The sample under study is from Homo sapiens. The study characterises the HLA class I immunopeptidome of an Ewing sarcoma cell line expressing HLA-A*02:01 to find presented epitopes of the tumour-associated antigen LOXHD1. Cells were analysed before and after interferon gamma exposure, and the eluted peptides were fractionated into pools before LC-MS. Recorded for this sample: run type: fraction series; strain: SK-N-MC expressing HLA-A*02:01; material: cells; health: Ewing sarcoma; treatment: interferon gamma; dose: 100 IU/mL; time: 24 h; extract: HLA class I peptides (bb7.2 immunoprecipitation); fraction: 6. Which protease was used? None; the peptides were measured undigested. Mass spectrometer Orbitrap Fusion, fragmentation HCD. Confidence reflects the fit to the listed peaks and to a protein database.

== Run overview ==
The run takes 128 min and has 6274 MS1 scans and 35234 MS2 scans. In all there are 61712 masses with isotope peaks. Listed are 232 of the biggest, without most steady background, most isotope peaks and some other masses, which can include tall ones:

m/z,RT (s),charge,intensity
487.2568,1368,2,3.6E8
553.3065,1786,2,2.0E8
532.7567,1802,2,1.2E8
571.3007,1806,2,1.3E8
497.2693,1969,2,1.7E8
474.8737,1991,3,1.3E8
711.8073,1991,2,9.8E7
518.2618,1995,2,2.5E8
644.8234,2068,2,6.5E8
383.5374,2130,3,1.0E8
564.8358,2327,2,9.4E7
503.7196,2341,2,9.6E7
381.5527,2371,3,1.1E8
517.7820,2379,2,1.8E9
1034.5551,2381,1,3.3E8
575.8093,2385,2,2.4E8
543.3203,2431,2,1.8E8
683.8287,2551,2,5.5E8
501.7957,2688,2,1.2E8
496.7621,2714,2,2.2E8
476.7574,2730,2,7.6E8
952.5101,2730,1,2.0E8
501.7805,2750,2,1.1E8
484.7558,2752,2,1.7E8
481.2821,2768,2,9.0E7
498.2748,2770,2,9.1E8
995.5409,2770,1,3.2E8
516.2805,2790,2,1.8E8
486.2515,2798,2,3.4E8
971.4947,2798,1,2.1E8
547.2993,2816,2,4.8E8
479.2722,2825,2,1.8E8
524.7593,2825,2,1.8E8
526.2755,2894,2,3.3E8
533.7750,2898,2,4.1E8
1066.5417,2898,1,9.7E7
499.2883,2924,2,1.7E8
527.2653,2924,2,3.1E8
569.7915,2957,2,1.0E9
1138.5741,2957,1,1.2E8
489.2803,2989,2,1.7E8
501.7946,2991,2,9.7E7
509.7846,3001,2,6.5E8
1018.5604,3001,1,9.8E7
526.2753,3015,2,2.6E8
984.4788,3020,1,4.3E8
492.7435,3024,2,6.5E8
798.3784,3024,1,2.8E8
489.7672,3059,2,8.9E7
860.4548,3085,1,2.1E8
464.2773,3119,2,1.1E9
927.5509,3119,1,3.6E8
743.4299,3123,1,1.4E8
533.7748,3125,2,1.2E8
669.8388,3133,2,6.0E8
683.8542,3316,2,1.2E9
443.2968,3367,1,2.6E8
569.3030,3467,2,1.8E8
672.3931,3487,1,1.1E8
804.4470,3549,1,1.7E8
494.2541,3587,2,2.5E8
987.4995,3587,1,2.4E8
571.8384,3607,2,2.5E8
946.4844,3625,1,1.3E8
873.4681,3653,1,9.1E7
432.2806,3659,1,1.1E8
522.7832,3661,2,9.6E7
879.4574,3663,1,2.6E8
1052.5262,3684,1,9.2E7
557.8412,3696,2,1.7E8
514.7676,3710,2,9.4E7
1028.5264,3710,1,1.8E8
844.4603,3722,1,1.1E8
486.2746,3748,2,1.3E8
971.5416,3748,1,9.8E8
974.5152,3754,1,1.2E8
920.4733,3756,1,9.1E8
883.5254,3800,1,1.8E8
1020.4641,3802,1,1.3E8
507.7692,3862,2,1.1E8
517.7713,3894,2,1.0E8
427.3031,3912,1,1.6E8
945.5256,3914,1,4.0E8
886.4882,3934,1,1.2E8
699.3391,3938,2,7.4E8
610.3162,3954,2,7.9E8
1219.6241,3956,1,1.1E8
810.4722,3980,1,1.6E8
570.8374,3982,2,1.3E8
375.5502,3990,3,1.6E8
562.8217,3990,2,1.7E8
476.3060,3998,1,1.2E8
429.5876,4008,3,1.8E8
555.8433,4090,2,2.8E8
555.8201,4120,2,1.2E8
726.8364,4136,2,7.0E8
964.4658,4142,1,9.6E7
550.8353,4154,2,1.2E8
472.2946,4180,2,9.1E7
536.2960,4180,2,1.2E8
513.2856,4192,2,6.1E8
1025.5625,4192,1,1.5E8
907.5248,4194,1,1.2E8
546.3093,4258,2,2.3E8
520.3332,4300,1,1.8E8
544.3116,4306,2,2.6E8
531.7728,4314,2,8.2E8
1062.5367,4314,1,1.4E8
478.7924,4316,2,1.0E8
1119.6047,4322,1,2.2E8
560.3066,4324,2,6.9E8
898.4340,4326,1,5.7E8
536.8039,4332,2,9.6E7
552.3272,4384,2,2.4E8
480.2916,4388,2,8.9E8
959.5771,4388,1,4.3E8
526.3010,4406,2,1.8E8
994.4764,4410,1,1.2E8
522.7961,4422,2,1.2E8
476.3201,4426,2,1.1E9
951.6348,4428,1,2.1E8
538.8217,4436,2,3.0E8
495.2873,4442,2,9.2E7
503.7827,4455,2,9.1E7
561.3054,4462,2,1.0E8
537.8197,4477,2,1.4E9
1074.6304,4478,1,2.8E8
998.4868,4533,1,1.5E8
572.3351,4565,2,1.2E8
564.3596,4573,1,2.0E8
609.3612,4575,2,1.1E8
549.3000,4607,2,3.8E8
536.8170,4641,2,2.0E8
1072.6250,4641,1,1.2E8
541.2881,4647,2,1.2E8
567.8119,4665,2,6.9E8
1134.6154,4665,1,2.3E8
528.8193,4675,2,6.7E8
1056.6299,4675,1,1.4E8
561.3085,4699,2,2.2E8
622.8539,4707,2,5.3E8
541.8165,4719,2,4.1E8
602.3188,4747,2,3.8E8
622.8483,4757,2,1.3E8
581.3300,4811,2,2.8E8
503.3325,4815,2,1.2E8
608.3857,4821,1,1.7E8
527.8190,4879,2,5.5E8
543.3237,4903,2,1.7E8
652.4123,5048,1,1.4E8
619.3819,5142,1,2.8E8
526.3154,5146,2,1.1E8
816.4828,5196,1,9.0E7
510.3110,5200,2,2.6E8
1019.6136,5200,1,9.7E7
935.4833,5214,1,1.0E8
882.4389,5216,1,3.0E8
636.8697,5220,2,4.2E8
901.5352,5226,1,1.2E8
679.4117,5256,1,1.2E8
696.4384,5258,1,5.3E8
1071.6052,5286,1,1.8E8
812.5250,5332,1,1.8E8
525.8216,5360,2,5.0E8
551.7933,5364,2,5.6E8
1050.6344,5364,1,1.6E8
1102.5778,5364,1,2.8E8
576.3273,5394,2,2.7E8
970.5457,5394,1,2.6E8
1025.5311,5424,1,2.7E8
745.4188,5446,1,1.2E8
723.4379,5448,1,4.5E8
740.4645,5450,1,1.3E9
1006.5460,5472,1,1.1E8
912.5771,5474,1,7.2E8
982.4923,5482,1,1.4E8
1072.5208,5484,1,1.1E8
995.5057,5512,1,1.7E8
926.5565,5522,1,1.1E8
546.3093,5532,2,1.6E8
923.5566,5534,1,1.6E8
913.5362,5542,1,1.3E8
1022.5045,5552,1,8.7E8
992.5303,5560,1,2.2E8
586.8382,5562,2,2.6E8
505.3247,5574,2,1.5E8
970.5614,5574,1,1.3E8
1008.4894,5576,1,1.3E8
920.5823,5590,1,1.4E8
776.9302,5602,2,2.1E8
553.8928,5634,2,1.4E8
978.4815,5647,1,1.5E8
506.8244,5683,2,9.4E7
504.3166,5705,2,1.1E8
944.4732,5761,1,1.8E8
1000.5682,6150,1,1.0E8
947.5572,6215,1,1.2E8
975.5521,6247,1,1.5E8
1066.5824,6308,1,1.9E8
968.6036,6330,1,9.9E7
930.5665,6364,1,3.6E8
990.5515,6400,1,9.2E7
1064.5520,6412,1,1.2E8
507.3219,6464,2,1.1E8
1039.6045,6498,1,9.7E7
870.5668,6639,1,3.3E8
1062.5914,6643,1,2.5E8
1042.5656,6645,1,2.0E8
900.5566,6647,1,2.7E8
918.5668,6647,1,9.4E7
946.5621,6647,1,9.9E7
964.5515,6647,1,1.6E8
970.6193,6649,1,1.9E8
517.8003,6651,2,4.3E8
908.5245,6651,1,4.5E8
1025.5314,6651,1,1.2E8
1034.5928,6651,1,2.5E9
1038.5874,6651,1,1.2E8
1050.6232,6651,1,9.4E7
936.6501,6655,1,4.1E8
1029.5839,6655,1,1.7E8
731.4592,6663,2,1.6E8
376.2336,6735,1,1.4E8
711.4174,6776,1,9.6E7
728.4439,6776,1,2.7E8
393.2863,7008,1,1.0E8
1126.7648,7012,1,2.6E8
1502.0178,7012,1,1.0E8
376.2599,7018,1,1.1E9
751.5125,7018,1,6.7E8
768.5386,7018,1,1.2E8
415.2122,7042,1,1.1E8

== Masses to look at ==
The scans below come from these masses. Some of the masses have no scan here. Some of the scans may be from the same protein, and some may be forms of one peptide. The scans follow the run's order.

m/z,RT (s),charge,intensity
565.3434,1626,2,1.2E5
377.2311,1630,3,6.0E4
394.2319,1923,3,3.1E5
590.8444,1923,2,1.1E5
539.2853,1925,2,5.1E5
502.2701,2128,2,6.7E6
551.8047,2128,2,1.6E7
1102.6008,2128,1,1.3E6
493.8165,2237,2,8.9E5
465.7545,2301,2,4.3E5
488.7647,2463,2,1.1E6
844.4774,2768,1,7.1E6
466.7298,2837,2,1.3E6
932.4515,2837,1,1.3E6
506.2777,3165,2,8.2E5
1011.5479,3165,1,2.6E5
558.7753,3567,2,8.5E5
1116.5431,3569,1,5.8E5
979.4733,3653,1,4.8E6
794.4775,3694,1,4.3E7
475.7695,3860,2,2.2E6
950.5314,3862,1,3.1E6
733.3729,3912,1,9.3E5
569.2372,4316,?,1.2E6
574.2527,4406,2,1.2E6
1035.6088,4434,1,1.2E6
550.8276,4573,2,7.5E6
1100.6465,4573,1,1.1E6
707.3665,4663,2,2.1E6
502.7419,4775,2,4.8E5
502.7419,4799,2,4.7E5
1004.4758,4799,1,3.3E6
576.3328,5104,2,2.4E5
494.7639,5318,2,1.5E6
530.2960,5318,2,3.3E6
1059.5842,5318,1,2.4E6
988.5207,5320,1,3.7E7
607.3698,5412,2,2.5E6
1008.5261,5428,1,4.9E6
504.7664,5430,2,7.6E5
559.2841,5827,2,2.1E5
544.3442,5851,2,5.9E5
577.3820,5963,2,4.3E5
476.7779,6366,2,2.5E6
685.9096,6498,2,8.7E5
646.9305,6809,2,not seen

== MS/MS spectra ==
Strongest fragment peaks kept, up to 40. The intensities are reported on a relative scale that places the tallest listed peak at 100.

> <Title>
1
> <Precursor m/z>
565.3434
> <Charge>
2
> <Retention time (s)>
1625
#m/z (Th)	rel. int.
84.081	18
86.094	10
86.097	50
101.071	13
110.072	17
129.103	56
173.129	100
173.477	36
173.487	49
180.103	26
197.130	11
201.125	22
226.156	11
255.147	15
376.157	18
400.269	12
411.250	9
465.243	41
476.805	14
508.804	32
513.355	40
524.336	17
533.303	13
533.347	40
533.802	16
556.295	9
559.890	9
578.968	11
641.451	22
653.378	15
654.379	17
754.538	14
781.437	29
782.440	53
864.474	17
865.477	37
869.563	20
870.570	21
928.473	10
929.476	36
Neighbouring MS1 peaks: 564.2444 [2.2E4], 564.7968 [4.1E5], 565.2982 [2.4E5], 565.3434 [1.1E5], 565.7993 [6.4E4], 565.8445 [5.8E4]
Fragment assignments:
84.081	Imm-K-NH3
86.097	Imm-L/I
197.130	b2-CH4SO
376.157	b3
476.805	y8-CH4SO 2+
508.804	y8 2+
513.355	y4
533.347	parent-CH4SO 2+
641.451	y5
754.538	y6
869.563	y7
870.570	y7 M+1
Putative peptide: IM[Oxidation]DIKPKRI
Conf.: 0.99
Source protein: Kinesin-like protein KIF20B (KIF20B, Q96Q89)

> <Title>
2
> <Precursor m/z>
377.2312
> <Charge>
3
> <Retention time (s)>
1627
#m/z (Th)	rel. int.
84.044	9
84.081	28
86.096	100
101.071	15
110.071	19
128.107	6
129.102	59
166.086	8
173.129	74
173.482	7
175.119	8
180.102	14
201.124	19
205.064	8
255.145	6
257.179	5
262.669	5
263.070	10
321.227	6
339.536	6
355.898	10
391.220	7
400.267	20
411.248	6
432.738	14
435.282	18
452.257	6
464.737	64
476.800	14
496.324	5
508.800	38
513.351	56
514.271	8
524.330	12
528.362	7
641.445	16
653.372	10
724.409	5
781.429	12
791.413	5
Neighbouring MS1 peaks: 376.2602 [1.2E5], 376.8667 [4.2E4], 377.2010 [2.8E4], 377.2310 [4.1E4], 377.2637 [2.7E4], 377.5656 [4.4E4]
Same neutral mass as scan 1, in a different charge state and at about the same time. Recurring here: scan 1's y4, y5 and y8 2+.
Fragment assignments:
84.081	Imm-K-NH3
86.096	Imm-L/I
257.179	y4 2+
321.227	y5 2+
339.536	y8 3+
355.898	parent-CH4SO 3+
435.282	y7 2+
476.800	y8-CH4SO 2+
496.324	y4-NH3
508.800	y8 2+
513.351	y4
641.445	y5
Putative peptide: IM[Oxidation]DIKPKRI
Conf.: 0.99
Source protein: Kinesin-like protein KIF20B (KIF20B, Q96Q89)
Probable second peptide in the scan: TVM[Oxidation]GAELRHV/3 at m/z 376.87, with b2 201.124, y2 255.145, y3 411.248, y4 524.330, y5 653.372, y6 724.409, y7 781.429

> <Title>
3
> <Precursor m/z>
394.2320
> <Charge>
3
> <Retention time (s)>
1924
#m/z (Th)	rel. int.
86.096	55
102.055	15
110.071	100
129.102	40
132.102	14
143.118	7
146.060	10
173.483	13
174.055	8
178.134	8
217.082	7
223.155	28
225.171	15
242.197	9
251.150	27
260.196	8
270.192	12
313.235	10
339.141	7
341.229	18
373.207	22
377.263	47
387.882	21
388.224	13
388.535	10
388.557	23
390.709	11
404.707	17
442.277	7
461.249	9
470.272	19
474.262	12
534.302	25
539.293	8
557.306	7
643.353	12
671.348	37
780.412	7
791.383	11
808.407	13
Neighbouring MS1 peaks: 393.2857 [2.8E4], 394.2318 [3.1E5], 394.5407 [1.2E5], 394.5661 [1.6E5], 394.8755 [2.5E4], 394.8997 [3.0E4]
Fragment assignments:
86.096	Imm-L/I
102.055	Imm-E
110.071	Imm-H
132.102	y1
217.082	int. ES
223.155	int. HI-CO
242.197	a2
251.150	int. HI
260.196	y2
270.192	b2
313.235	a3
339.141	int. SNH
341.229	b3
388.224	parent-H2O 3+
388.557	parent-NH3 3+
404.707	b7 2+
442.277	a4
461.249	b8 2+
470.272	b4
539.293	b5-H2O
557.306	b5
643.353	a6
671.348	b6
780.412	a7
791.383	b7-NH3
808.407	b7
Putative peptide: RIAESNHIKL
Conf.: 0.99
Source protein: Alpha-actinin-4 (ACTN4, O43707)

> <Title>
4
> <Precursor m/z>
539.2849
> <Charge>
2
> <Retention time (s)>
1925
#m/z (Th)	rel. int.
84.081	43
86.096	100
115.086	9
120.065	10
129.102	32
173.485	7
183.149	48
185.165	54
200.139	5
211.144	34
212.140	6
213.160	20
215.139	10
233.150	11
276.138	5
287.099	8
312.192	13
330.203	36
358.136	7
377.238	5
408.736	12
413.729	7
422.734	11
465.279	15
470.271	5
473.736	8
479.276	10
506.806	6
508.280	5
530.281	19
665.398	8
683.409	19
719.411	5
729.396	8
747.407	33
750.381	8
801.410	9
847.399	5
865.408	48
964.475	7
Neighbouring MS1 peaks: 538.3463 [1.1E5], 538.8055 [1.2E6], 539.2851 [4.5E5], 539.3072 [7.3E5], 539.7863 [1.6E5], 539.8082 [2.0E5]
Fragment assignments:
84.081	Imm-K-NH3
86.096	Imm-L/I
185.165	a2
200.139	int. AK
213.160	b2
215.139	y2-H2O
233.150	y2
276.138	int. KM[Oxidation]
287.099	int. DGN
358.136	int. DGNA
473.736	b9 2+
508.280	y4
530.281	parent-H2O 2+
750.381	y7
801.410	y8-CH4SO
847.399	y8-H2O
865.408	y8
964.475	y9
Putative peptide: IVDGNAKM[Oxidation]TL
Conf.: 0.99
Source protein: Alpha-actinin-4 (ACTN4, O43707)

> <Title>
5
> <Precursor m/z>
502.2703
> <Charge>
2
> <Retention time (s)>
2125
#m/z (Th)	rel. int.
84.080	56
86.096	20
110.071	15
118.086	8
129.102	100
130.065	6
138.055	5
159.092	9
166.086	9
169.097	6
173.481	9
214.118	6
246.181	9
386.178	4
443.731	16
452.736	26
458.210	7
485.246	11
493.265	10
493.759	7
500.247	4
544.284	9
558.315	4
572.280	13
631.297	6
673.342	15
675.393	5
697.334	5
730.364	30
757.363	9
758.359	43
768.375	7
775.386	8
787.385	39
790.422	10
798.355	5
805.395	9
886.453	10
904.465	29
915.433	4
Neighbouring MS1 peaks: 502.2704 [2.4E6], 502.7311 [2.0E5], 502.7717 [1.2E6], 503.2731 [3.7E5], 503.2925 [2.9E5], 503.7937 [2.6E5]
Fragment assignments:
84.080	Imm-K-NH3
118.086	y1
159.092	Imm-W
214.118	b2
246.181	y2
386.178	int. NDR
443.731	b7 2+
452.736	y7 2+
485.246	b4
493.265	parent-H2O 2+
493.759	parent-NH3 2+
544.284	a5
558.315	int. RSWK
572.280	b5
675.393	y5
730.364	a6
758.359	b6
790.422	y6
886.453	b7
904.465	y7
Putative peptide: VNDRSWKV
Conf.: 0.99
Source protein: Protein MIX23 (MIX23, Q4VC31)

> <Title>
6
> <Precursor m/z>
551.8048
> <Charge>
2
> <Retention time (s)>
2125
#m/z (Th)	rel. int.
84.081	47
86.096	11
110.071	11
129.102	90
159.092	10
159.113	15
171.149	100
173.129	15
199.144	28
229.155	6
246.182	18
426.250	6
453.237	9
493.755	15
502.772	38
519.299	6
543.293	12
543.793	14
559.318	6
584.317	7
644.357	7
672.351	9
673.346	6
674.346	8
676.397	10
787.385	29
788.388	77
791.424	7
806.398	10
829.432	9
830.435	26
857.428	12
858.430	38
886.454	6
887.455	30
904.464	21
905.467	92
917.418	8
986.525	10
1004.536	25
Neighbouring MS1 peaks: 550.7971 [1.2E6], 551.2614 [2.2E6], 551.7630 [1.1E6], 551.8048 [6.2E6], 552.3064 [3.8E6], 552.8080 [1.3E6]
Relative to scan 5, this peptide measures about 99.07 Da heavier. The peaks in common include that scan's y2 and y7. Moved by the same mass: scan 5's b4 to 584.317 (b5 here), b6 to 857.428 (b7 here).
Fragment assignments:
84.081	Imm-K-NH3
159.092	Imm-W
171.149	a2
199.144	b2
229.155	y2-NH3
246.182	y2
493.755	y8-NH3 2+
543.293	parent-NH3 2+
543.793	parent-NH3 2+ M+1
584.317	b5
829.432	a7
857.428	b7
886.454	y7-H2O
904.464	y7
Putative peptide: VVNDRSWKV
Conf.: 0.90
Source protein: Protein MIX23 (MIX23, Q4VC31)

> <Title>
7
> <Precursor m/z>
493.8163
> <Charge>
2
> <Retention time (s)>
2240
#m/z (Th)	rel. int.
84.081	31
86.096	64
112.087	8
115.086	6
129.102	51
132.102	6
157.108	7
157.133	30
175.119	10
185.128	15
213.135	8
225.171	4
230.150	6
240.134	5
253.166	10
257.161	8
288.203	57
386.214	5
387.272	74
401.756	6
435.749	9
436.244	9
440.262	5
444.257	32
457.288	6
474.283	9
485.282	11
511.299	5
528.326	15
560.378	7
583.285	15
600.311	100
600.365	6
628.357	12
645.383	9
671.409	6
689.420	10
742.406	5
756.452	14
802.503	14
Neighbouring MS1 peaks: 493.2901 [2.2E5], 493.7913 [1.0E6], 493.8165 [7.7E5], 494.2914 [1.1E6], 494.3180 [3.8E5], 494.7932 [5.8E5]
Fragment assignments:
84.081	Imm-K-NH3
86.096	Imm-L/I
132.102	y1
157.133	a2
185.128	b2
401.756	y7 2+
560.378	y5
671.409	y6-H2O
689.420	y6
802.503	y7
Putative peptide: ALLEKTKAL
Conf.: 0.99
Source protein: Microtubule-associated protein 1A (MAP1A, P78559)

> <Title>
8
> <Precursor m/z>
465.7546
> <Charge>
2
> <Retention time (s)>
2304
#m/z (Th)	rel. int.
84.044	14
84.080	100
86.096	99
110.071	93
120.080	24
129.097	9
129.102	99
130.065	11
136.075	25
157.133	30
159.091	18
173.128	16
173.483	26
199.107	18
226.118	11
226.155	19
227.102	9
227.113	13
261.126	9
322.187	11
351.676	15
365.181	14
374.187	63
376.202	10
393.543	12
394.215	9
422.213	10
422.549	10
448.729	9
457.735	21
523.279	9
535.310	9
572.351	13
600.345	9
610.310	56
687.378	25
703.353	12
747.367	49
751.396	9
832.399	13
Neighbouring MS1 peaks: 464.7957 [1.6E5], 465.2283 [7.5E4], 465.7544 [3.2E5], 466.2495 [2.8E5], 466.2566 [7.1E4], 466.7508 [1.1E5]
Fragment assignments: no assignments
Putative peptide: no confident match

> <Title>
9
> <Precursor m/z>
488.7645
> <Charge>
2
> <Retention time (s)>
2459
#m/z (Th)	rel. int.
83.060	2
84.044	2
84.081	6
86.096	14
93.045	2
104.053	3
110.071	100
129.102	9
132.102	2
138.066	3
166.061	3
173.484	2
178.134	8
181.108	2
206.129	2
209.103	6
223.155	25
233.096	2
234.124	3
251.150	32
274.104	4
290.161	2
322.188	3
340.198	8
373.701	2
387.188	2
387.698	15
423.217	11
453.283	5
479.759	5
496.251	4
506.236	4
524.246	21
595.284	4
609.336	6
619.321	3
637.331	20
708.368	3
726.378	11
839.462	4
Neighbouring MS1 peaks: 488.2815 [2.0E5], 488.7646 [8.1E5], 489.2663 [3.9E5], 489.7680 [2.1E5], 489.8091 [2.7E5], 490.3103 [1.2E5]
Fragment assignments:
86.096	Imm-L/I
110.071	Imm-H
132.102	y1
181.108	int. HA-CO
209.103	int. HA
223.155	a2
251.150	b2
274.104	int. TGD
322.188	y3-H2O
340.198	y3
387.188	int. LTGD
387.698	b7 2+
423.217	b8 2+
453.283	y4
479.759	parent-H2O 2+
496.251	a5
506.236	b5-H2O
524.246	b5
609.336	a6
619.321	b6-H2O
637.331	b6
708.368	y7-H2O
726.378	y7
839.462	y8
Putative peptide: HLTGDIHAI
Conf.: 0.99
Source protein: C-1-tetrahydrofolate synthase, cytoplasmic (MTHFD1, P11586) (or a close relative)

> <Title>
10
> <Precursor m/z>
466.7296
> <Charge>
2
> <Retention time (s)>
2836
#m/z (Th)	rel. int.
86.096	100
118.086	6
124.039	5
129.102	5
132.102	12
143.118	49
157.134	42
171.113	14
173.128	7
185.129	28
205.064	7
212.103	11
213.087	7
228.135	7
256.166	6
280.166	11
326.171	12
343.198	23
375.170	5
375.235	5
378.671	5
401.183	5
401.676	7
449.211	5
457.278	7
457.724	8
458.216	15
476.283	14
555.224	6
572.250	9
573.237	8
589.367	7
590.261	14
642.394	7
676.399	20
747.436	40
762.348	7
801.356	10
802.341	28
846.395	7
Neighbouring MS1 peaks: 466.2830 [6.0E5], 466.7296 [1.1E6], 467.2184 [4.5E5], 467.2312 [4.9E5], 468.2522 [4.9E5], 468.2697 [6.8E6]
Fragment assignments:
86.096	Imm-L/I
132.102	y1
143.118	a2
171.113	b2
205.064	int. GM[Oxidation]
212.103	int. NP
228.135	b3
326.171	y3-NH3
343.198	y3
375.170	b4
457.724	parent-H2O 2+
458.216	parent-NH3 2+
572.250	b6-H2O
573.237	b6-NH3
590.261	b6
762.348	y7
801.356	b8
Putative peptide: GIGM[Oxidation]TNPNL
Conf.: 0.99
Source protein: RNA 3'-terminal phosphate cyclase (RTCA, O00442)

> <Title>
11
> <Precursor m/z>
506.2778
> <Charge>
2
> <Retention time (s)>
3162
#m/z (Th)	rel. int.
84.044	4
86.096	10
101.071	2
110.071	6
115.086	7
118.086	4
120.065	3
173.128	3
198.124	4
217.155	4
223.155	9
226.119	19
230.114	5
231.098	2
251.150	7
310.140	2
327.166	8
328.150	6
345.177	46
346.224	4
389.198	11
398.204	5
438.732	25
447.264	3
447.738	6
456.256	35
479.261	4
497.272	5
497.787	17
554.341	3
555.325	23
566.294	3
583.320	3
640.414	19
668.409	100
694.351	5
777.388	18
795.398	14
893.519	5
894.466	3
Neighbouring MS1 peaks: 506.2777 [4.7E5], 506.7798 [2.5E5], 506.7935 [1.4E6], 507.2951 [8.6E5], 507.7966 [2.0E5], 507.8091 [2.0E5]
Fragment assignments:
84.044	Imm-Q-NH3
86.096	Imm-L/I
101.071	Imm-Q
110.071	Imm-H
118.086	y1
217.155	y2
223.155	a2
251.150	b2
346.224	b3-H2O
389.198	b7-H2O 2+
398.204	b7 2+
438.732	b8-H2O 2+
447.738	b8 2+
479.261	b4
497.272	parent-H2O 2+
566.294	b5
694.351	b6
777.388	b7-H2O
795.398	b7
894.466	b8
Putative peptide: HILDSQTVV
Conf.: 0.99
Source protein: Kinesin-like protein KIF20B (KIF20B, Q96Q89)
Probable second peptide in the scan: RIADVIPQT/2 at m/z 506.79, with y1 120.065, y3 345.177, b4 456.256, b5 555.325, b6 668.409, b8 893.519

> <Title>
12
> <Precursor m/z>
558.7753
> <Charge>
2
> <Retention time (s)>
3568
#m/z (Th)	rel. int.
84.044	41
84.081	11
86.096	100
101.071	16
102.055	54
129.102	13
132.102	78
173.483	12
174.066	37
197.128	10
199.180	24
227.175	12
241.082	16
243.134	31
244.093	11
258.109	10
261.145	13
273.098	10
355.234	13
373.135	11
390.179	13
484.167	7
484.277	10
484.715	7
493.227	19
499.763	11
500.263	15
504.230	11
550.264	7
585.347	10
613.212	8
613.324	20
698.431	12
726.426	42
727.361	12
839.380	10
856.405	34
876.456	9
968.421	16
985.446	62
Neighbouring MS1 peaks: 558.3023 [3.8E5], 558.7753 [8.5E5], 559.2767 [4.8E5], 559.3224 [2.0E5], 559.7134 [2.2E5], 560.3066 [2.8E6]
Fragment assignments:
84.044	Imm-E-H2O
86.096	Imm-L/I
101.071	Imm-Q
102.055	Imm-E
132.102	y1
199.180	a2
227.175	b2
243.134	y2-H2O
244.093	int. EN
258.109	int. QE
261.145	y2
355.234	b3
373.135	int. EEN
484.277	b4
504.230	y4
550.264	parent-NH3 2+
613.324	b5
727.361	b6
839.380	b7-NH3
856.405	b7
968.421	b8-NH3
985.446	b8
Putative peptide: LLQEENEEL
Conf.: 0.99
Source protein: Tight junction-associated protein 1 (TJAP1, Q5JTD0)

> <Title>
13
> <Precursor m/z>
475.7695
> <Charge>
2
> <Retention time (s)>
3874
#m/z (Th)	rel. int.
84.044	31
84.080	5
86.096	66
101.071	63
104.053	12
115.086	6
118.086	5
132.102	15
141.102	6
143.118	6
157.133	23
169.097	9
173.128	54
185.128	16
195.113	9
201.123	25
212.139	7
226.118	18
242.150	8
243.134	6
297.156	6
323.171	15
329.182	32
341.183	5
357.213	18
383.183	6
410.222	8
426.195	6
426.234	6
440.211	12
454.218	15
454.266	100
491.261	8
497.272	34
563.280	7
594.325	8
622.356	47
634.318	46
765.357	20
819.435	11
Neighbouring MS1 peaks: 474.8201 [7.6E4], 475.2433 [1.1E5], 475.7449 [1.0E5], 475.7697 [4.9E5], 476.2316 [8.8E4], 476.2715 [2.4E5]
Fragment assignments:
84.044	Imm-Q-NH3
86.096	Imm-L/I
101.071	Imm-Q
132.102	y1
141.102	int. PA-CO
169.097	int. PA
173.128	a2
195.113	int. PP
201.123	b2
226.118	int. QP
242.150	y2-H2O
243.134	y2-NH3
297.156	int. QPA
323.171	int. PPQ
329.182	b3
357.213	y3
426.234	b4
454.266	y4
491.261	int. PAPPQ
497.272	b5
594.325	b6
622.356	y6
819.435	b8
Putative peptide: SLQPAPPQL
Conf.: 0.99
Source protein: Microtubule-associated protein 1A (MAP1A, P78559)

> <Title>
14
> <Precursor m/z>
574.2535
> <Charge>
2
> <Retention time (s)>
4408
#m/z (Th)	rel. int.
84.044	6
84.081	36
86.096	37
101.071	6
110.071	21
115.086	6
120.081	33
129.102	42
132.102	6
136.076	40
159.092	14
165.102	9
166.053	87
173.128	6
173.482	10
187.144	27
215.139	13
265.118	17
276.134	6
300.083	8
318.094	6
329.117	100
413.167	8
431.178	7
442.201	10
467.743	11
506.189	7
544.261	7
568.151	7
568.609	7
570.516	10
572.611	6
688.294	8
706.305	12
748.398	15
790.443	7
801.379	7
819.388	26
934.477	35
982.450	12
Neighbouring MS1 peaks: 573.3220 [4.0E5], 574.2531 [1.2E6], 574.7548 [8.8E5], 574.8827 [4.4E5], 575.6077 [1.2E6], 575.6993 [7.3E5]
Fragment assignments:
84.044	Imm-Q-NH3
86.096	Imm-L/I
101.071	Imm-Q
120.081	Imm-F
136.076	Imm-Y
166.053	y1
265.118	y2-CH4SO
276.134	b2
300.083	int. DDS-H2O
318.094	int. DDS
329.117	y2
431.178	int. DDSL
442.201	y3
506.189	b4
688.294	b6-H2O
706.305	b6
801.379	b7-H2O
819.388	b7
982.450	b8
Putative peptide: FQDDSLIYM[Oxidation]
Conf.: 0.95
Source protein: Cysteine protease ATG4C (ATG4C, Q96DT6)

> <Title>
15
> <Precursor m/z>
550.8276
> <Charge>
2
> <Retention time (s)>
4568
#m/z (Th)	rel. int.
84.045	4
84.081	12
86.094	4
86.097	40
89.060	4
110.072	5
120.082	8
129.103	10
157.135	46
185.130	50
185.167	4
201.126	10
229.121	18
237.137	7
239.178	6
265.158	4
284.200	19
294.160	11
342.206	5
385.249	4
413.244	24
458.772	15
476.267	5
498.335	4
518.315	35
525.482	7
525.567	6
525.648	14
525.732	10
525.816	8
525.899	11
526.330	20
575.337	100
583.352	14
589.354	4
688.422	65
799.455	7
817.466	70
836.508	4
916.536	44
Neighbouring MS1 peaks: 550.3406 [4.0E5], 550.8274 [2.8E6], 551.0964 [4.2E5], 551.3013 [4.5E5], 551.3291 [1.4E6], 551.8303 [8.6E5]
Fragment assignments:
84.045	Imm-E-H2O
86.097	Imm-L/I
120.082	Imm-F
157.135	a2
185.130	b2
201.126	int. VE-CO
229.121	int. VE
265.158	y2
284.200	b3
342.206	int. LVE
385.249	a4
413.244	b4
458.772	y8 2+
498.335	a5
518.315	y4
526.330	b5
575.337	y5
583.352	b6
688.422	y6
799.455	y7-H2O
817.466	y7
836.508	b8
916.536	y8
Putative peptide: ALVEIGPRFV
Conf.: 0.99
Source protein: Ribosome biogenesis protein BRX1 homolog (BRIX1, Q8TDN6)

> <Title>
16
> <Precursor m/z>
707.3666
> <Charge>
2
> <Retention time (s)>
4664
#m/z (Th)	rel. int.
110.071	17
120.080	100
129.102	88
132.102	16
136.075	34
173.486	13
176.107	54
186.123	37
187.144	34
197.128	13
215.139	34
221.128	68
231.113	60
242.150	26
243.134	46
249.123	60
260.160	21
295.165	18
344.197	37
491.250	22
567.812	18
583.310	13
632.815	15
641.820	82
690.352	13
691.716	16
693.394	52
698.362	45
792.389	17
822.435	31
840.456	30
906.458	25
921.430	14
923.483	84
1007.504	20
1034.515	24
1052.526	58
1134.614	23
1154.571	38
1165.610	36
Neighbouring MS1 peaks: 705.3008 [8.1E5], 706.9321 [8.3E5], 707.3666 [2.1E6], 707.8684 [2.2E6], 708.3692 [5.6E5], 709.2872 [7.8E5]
Fragment assignments:
120.080	Imm-F
132.102	y1
186.123	int. GK
187.144	int. TI-CO
197.128	int. TI-H2O
215.139	int. TI
221.128	a2
231.113	b2-H2O
242.150	y2-H2O
243.134	y2-NH3
249.123	b2
260.160	y2
344.197	b3-H2O
491.250	b4
583.310	y10 2+
632.815	b11-H2O 2+
641.820	b11 2+
693.394	y6
698.362	parent-H2O 2+
822.435	y7
906.458	b8
923.483	y8
1007.504	b9
1034.515	y9-H2O
1052.526	y9
1154.571	b10
1165.610	y10
Putative peptide: FTIETEGKTFQL
Conf.: 0.99
Source protein: Glycine--tRNA ligase (GARS1, P41250)

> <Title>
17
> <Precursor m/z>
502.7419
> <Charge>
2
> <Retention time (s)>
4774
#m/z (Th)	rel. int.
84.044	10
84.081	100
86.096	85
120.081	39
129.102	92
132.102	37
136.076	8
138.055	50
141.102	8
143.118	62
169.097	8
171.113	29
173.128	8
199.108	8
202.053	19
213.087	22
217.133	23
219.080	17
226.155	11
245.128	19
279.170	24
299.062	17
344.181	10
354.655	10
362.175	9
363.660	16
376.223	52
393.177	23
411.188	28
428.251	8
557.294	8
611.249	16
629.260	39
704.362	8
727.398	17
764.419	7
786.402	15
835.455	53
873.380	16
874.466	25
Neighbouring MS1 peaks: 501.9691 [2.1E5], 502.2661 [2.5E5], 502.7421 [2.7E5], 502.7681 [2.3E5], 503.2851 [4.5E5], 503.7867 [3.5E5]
Fragment assignments:
86.096	Imm-L/I
120.081	Imm-F
132.102	y1
219.080	b2
279.170	y2
376.223	y3
411.188	int. PDPT
611.249	b6-H2O
629.260	b6
786.402	y7
873.380	b8
Putative peptide: AM[Oxidation]PDPTPFL
Conf.: 0.99
Source protein: Coiled-coil domain-containing protein 92 (CCDC92, Q53HC0)
Probable second peptide in the scan: GIADKIEFI/2 at m/z 503.28, with b2 171.113, b7 727.398, y6 764.419, y7 835.455, b8 874.466

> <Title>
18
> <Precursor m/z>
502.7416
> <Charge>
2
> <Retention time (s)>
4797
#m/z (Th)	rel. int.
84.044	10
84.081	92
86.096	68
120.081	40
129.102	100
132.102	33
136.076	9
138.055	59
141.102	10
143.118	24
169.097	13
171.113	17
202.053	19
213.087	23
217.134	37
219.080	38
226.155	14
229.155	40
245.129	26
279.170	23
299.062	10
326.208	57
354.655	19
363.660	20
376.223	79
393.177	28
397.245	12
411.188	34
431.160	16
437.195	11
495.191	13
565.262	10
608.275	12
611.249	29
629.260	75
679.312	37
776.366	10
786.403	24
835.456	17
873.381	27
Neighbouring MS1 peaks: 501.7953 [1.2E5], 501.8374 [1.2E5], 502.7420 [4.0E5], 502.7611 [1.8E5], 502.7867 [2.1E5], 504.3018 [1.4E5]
The same precursor as scan 17 and at about the same time. Shared peaks include that scan's b2, b6, b8, y1, y2, y3 and y7.
Fragment assignments:
86.096	Imm-L/I
120.081	Imm-F
132.102	y1
219.080	b2
279.170	y2
376.223	y3
411.188	int. PDPT
431.160	b4
565.262	b6-CH4SO
611.249	b6-H2O
629.260	b6
786.403	y7
873.381	b8
Putative peptide: AM[Oxidation]PDPTPFL
Conf.: 0.99
Source protein: Coiled-coil domain-containing protein 92 (CCDC92, Q53HC0)

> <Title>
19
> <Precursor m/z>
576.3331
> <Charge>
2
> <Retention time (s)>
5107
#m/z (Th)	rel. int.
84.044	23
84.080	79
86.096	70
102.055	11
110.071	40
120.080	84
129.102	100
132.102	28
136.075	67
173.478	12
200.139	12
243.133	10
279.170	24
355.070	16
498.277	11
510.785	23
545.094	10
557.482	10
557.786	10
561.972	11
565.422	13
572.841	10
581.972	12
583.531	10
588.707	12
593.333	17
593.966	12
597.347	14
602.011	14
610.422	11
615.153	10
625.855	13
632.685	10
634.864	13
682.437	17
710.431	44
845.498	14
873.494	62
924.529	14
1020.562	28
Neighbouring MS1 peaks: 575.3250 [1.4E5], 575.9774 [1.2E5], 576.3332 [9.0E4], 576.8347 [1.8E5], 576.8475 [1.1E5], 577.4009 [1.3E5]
Fragment assignments:
86.096	Imm-L/I
120.080	Imm-F
132.102	y1
136.075	Imm-Y
200.139	a2
279.170	y2
498.277	b4
510.785	b8 2+
597.347	b5
682.437	a6
710.431	b6
845.498	a7
873.494	b7
924.529	y7
1020.562	b8
Putative peptide: NLNRVIYFI
Conf.: 0.99
Source protein: Peroxisomal membrane protein 11A (PEX11A, O75192)

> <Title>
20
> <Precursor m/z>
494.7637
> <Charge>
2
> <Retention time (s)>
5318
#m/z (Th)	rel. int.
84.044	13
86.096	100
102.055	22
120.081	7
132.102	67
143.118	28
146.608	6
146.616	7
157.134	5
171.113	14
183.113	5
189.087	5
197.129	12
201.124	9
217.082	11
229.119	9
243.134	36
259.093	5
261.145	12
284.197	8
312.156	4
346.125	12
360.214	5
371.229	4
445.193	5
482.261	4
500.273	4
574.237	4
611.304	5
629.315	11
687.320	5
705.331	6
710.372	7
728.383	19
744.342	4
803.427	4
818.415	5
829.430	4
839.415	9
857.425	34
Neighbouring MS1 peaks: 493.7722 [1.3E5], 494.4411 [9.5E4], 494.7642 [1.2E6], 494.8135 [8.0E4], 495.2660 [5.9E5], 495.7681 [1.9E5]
Fragment assignments:
84.044	Imm-E-H2O
86.096	Imm-L/I
102.055	Imm-E
132.102	y1
143.118	a2
171.113	b2
183.113	int. LS-H2O
189.087	int. SE-CO
201.124	int. LS
217.082	int. SE
229.119	int. EV
243.134	y2-H2O
259.093	int. EE
261.145	y2
284.197	b3
346.125	int. SEE
360.214	y3
371.229	b4
445.193	int. SEEV
482.261	b5-H2O
500.273	b5
611.304	b6-H2O
629.315	b6
687.320	y6-H2O
705.331	y6
710.372	b7-H2O
728.383	b7
818.415	y7
829.430	a8
839.415	b8-H2O
857.425	b8
Putative peptide: GLLSEEVEL
Conf.: 0.99
Source protein: C-1-tetrahydrofolate synthase, cytoplasmic (MTHFD1, P11586)

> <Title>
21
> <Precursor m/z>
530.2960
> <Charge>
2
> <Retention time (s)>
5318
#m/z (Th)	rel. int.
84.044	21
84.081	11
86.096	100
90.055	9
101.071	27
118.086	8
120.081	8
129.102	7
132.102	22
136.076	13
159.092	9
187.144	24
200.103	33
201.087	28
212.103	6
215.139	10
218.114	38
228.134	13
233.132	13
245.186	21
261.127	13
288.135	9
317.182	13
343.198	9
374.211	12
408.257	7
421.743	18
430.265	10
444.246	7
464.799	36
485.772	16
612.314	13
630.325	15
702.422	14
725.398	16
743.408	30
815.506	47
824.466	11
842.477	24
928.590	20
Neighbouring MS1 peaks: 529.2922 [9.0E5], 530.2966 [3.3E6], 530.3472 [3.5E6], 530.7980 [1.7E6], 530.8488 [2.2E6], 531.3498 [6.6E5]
Fragment assignments:
84.044	Imm-Q-NH3
86.096	Imm-L/I
90.055	y1
101.071	Imm-Q
159.092	Imm-W
187.144	a2
200.103	y2-H2O
201.087	y2-NH3
215.139	b2
218.114	y2
228.134	int. VQ
288.135	int. TW
317.182	y3
343.198	b3
430.265	y4
444.246	b4
612.314	b5-H2O
630.325	b5
725.398	b6-H2O
743.408	b6
824.466	b7-H2O
842.477	b7
Putative peptide: TLQTWLVQA
Conf.: 0.99
Source protein: Interleukin-6 receptor subunit beta (IL6ST, P40189)

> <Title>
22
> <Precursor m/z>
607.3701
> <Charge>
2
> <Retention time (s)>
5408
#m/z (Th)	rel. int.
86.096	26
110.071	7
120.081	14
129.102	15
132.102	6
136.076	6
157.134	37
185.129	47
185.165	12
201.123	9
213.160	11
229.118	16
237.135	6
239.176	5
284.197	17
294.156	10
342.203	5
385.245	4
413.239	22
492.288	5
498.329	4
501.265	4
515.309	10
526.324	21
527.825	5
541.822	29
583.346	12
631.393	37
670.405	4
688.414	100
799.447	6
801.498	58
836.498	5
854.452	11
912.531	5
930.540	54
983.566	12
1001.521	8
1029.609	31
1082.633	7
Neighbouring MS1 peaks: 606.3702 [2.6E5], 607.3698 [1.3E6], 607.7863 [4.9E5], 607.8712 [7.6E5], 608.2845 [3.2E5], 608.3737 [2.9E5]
Relative to scan 15, this peptide measures about 113.09 Da heavier. Shared peaks include that scan's b2, b3, b4, b5, b6 and b8. Moved by the same mass: scan 15's y4 to 631.393 (y5 here), y5 to 688.414 (y6 here), y6 to 801.498 (y7 here), y7 to 930.540 (y8 here), y8 to 1029.609 (y9 here).
Fragment assignments:
86.096	Imm-L/I
120.081	Imm-F
132.102	y1
157.134	a2
185.129	b2
201.123	int. VE-CO
213.160	y2-H2O
229.118	int. VE
284.197	b3
342.203	int. LVE
385.245	a4
413.239	b4
492.288	b9 2+
498.329	a5
515.309	y9 2+
526.324	b5
541.822	b10 2+
583.346	b6
631.393	y5
688.414	y6
801.498	y7
836.498	b8
912.531	y8-H2O
930.540	y8
983.566	b9
1029.609	y9
1082.633	b10
Putative peptide: ALVEIGPRFVL
Conf.: 0.99
Source protein: Ribosome biogenesis protein BRX1 homolog (BRIX1, Q8TDN6)

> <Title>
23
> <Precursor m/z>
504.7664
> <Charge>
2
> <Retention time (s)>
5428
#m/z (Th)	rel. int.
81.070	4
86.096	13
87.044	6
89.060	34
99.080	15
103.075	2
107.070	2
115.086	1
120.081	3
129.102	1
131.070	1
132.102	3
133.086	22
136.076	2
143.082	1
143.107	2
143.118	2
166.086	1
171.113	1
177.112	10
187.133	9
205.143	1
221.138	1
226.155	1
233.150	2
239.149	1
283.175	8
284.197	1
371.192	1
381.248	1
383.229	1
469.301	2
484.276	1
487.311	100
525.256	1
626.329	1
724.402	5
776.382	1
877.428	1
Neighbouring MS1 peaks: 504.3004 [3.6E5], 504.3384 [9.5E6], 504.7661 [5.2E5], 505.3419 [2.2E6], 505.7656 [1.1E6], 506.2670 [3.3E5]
Fragment assignments:
86.096	Imm-L/I
115.086	a2
132.102	y1
136.076	Imm-Y
143.082	b2
233.150	y2
371.192	b4
484.276	b5
525.256	y4
776.382	b7
877.428	b8
Putative peptide: AALDIYETL
Conf.: 0.85
Source protein: E3 ubiquitin-protein ligase Itchy homolog (ITCH, Q96J02)

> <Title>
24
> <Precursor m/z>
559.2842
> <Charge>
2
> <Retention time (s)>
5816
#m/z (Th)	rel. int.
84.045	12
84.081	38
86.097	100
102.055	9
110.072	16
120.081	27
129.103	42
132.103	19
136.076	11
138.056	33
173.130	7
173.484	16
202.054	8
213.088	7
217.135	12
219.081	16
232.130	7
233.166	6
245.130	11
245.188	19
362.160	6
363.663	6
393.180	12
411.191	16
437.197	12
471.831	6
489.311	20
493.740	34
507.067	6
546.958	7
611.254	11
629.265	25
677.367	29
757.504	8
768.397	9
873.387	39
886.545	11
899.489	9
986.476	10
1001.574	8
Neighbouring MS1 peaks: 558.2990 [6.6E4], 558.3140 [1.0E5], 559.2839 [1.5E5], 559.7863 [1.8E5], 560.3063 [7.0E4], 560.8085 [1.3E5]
Compared with scan 17, this peptide measures about 113.08 Da heavier. Shared peaks include that scan's b2, b6, b8 and y1. Shifted by that mass: that scan's y3 to 489.311 (y4 here), y7 to 899.489 (y8 here).
Fragment assignments:
86.097	Imm-L/I
120.081	Imm-F
132.103	y1
213.088	int. PD
217.135	int. PF-CO
219.081	b2
245.130	int. PF
245.188	y2
411.191	int. PDPT
489.311	y4
611.254	b6-H2O
629.265	b6
873.387	b8
899.489	y8
986.476	b9
Putative peptide: AM[Oxidation]PDPTPFLL
Conf.: 0.90
Source protein: Coiled-coil domain-containing protein 92 (CCDC92, Q53HC0)

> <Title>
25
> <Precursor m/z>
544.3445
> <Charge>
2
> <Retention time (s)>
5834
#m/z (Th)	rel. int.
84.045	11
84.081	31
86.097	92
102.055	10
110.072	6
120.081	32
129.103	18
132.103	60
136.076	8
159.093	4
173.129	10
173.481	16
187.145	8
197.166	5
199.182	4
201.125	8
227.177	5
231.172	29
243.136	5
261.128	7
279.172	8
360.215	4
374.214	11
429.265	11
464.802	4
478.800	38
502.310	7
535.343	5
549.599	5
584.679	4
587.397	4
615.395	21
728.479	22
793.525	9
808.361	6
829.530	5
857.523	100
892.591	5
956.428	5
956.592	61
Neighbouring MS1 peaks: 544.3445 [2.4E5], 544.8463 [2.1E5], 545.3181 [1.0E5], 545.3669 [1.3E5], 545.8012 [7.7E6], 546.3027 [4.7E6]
Fragment assignments:
84.045	Imm-E-H2O
84.081	Imm-K-NH3
86.097	Imm-L/I
102.055	Imm-E
132.103	y1
199.182	int. LI-CO
227.177	int. LI
231.172	y2
243.136	int. LE
261.128	b2
360.215	y3
374.214	b3
429.265	b7 2+
478.800	b8 2+
502.310	b4
535.343	parent-H2O 2+
587.397	a5
615.395	b5
728.479	b6
793.525	b7-CH4SO
829.530	a7
857.523	b7
892.591	b8-CH4SO
956.592	b8
Putative peptide: M[Oxidation]LIKLLEVL
Conf.: 0.75
Alternative assignments: KLM[Oxidation]LLLEVI - 0.10
Source protein: Spectrin beta chain, non-erythrocytic 1 (SPTBN1, Q01082) (or a close relative), if the peptide is right

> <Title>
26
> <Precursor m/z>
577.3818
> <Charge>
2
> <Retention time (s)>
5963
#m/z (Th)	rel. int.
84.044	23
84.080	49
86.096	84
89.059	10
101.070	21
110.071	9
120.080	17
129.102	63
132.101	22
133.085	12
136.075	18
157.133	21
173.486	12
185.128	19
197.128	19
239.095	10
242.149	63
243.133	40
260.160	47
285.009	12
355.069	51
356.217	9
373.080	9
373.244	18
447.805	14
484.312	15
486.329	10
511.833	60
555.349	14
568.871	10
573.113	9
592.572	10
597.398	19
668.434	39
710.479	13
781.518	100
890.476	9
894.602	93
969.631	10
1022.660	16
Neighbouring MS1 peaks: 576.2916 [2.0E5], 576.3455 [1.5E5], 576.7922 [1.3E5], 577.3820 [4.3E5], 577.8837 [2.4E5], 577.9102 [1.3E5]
Fragment assignments:
84.044	Imm-E-H2O
84.080	Imm-K-NH3
86.096	Imm-L/I
101.070	Imm-Q
132.101	y1
157.133	a2
185.128	b2
242.149	y2-H2O
243.133	y2-NH3
260.160	y2
356.217	y3-NH3
373.244	y3
447.805	b8 2+
484.312	int. LLKE
486.329	y4
511.833	b9 2+
555.349	b5
568.871	parent-NH3 2+
668.434	b6
781.518	b7
894.602	b8
969.631	y8
1022.660	b9
Putative peptide: ALLKELLIQI
Conf.: 0.98
Source protein: Ribosome biogenesis protein BRX1 homolog (BRIX1, Q8TDN6)

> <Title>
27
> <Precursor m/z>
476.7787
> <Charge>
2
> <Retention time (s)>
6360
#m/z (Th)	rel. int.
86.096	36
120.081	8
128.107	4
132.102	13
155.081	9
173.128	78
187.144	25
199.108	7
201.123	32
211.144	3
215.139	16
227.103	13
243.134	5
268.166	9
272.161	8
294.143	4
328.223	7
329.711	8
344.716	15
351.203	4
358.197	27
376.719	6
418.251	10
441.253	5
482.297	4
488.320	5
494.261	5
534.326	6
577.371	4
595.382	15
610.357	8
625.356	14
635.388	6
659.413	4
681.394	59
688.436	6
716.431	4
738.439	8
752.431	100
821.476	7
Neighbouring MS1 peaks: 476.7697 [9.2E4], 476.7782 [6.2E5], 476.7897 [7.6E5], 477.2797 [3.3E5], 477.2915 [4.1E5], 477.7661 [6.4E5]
Fragment assignments:
86.096	Imm-L/I
120.081	Imm-F
132.102	y1
173.128	a2
201.123	b2
272.161	b3
534.326	y5
681.394	y6
752.431	y7
Putative peptide: SLAFALAFL
Conf.: 0.50
Source protein: N-acetylglutamate synthase, mitochondrial (NAGS, Q8N159), if the peptide is right
Probable second peptide in the scan: TILPGLPEL/2 at m/z 476.79, with b2 215.139, b3 328.223, y3 358.197, b5 482.297, b6 595.382, y6 625.356, y7 738.439, b8 821.476

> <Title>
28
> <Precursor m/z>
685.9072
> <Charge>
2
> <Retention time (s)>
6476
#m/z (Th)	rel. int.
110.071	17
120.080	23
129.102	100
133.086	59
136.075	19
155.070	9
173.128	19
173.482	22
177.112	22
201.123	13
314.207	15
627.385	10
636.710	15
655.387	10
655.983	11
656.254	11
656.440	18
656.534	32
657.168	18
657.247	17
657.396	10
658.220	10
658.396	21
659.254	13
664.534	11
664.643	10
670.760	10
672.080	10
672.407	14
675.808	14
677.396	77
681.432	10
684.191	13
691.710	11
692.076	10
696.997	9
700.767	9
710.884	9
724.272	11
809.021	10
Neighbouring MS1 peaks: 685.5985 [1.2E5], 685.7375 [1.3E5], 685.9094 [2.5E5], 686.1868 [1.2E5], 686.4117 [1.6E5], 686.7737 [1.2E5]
Fragment assignments: no assignments
Putative peptide: no confident match

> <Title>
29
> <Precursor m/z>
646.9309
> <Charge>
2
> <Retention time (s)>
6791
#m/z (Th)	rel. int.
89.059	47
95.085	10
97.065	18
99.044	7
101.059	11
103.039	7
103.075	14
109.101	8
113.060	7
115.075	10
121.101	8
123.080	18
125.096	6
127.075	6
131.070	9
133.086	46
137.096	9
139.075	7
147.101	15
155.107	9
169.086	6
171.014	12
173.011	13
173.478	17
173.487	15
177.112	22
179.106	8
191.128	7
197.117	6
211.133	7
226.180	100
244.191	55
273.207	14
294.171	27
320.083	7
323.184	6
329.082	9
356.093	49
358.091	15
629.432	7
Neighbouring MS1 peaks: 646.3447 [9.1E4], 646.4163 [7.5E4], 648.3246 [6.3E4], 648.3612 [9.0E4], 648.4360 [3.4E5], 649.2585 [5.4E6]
Fragment assignments: no assignments
Putative peptide: unassigned

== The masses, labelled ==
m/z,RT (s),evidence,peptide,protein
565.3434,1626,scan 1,IM[Oxidation]DIKPKRI,KIF20B
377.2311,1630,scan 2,IM[Oxidation]DIKPKRI,KIF20B
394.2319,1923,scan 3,RIAESNHIKL,ACTN4
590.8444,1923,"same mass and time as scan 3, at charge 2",RIAESNHIKL,ACTN4
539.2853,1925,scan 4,IVDGNAKM[Oxidation]TL,ACTN4
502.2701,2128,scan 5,VNDRSWKV,MIX23
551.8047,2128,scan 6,VVNDRSWKV,MIX23
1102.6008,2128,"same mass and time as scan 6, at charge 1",VVNDRSWKV,MIX23
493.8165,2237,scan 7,ALLEKTKAL,MAP1A
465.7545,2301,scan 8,unlabelled,-
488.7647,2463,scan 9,HLTGDIHAI,MTHFD1 (or a close relative)
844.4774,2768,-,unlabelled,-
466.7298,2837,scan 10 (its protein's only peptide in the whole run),GIGM[Oxidation]TNPNL,RTCA (rests on one peptide)
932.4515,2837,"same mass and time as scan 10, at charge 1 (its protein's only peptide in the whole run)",GIGM[Oxidation]TNPNL,RTCA (rests on one peptide)
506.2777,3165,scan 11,HILDSQTVV,KIF20B
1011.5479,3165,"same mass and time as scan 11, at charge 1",HILDSQTVV,KIF20B
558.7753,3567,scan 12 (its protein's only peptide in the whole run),LLQEENEEL,TJAP1 (rests on one peptide)
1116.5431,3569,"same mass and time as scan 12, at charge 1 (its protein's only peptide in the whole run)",LLQEENEEL,TJAP1 (rests on one peptide)
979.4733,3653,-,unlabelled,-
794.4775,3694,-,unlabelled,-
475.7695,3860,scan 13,SLQPAPPQL,MAP1A
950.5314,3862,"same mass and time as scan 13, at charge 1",SLQPAPPQL,MAP1A
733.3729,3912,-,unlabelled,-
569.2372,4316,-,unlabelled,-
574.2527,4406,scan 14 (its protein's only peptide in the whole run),FQDDSLIYM[Oxidation],ATG4C (rests on one peptide)
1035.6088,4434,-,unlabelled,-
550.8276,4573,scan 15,ALVEIGPRFV,BRIX1
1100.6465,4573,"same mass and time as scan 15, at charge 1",ALVEIGPRFV,BRIX1
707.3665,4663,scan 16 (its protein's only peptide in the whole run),FTIETEGKTFQL,GARS1 (rests on one peptide)
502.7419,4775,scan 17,AM[Oxidation]PDPTPFL,CCDC92
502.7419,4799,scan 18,AM[Oxidation]PDPTPFL,CCDC92
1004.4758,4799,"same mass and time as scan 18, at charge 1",AM[Oxidation]PDPTPFL,CCDC92
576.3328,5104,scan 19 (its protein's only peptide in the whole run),NLNRVIYFI,PEX11A (rests on one peptide)
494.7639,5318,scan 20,GLLSEEVEL,MTHFD1
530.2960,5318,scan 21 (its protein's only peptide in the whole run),TLQTWLVQA,IL6ST (rests on one peptide)
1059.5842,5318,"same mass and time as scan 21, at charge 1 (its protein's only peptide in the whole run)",TLQTWLVQA,IL6ST (rests on one peptide)
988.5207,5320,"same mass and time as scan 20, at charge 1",GLLSEEVEL,MTHFD1
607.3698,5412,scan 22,ALVEIGPRFVL,BRIX1
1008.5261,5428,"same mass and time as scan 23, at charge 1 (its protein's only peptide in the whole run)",AALDIYETL,ITCH (rests on one peptide)
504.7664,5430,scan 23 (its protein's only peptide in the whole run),AALDIYETL,ITCH (rests on one peptide)
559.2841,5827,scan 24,AM[Oxidation]PDPTPFLL,CCDC92
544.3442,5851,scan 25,M[Oxidation]LIKLLEVL (uncertain),"SPTBN1 (or a close relative), if the peptide is right"
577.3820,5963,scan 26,ALLKELLIQI,BRIX1
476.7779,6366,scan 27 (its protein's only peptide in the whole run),SLAFALAFL (uncertain),"NAGS, if the peptide is right (rests on one peptide)"
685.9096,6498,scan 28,unlabelled,-
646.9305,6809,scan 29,unlabelled,-

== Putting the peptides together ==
- Scans 1, 2 and 11: 2 peptides of Kinesin-like protein KIF20B (KIF20B, Q96Q89). These scans cover residues 82-90 and 1564-1572 of its 1820 residues.
- Scans 3 and 4: 2 peptides of Alpha-actinin-4 (ACTN4, O43707). These scans cover residues 134-143 and 596-605 of its 911 residues.
- Scans 5 and 6: 2 peptides of Protein MIX23 (MIX23, Q4VC31). These scans cover residues 121-129 of its 144 residues.
- Scans 7 and 13: 2 peptides of Microtubule-associated protein 1A (MAP1A, P78559). These scans cover residues 1613-1621 and 2172-2180 of its 2803 residues.
- Scans 9 and 20: 2 peptides of C-1-tetrahydrofolate synthase, cytoplasmic (MTHFD1, P11586). These scans cover residues 339-347 and 441-449 of its 935 residues. 1 of the peptides could also come from a close relative.
- Scans 15, 22 and 26: 3 peptides of Ribosome biogenesis protein BRX1 homolog (BRIX1, Q8TDN6). These scans cover residues 179-188 and 228-238 of its 353 residues.
- Scans 17, 18 and 24: 2 peptides of Coiled-coil domain-containing protein 92 (CCDC92, Q53HC0). These scans cover residues 239-248 of its 331 residues.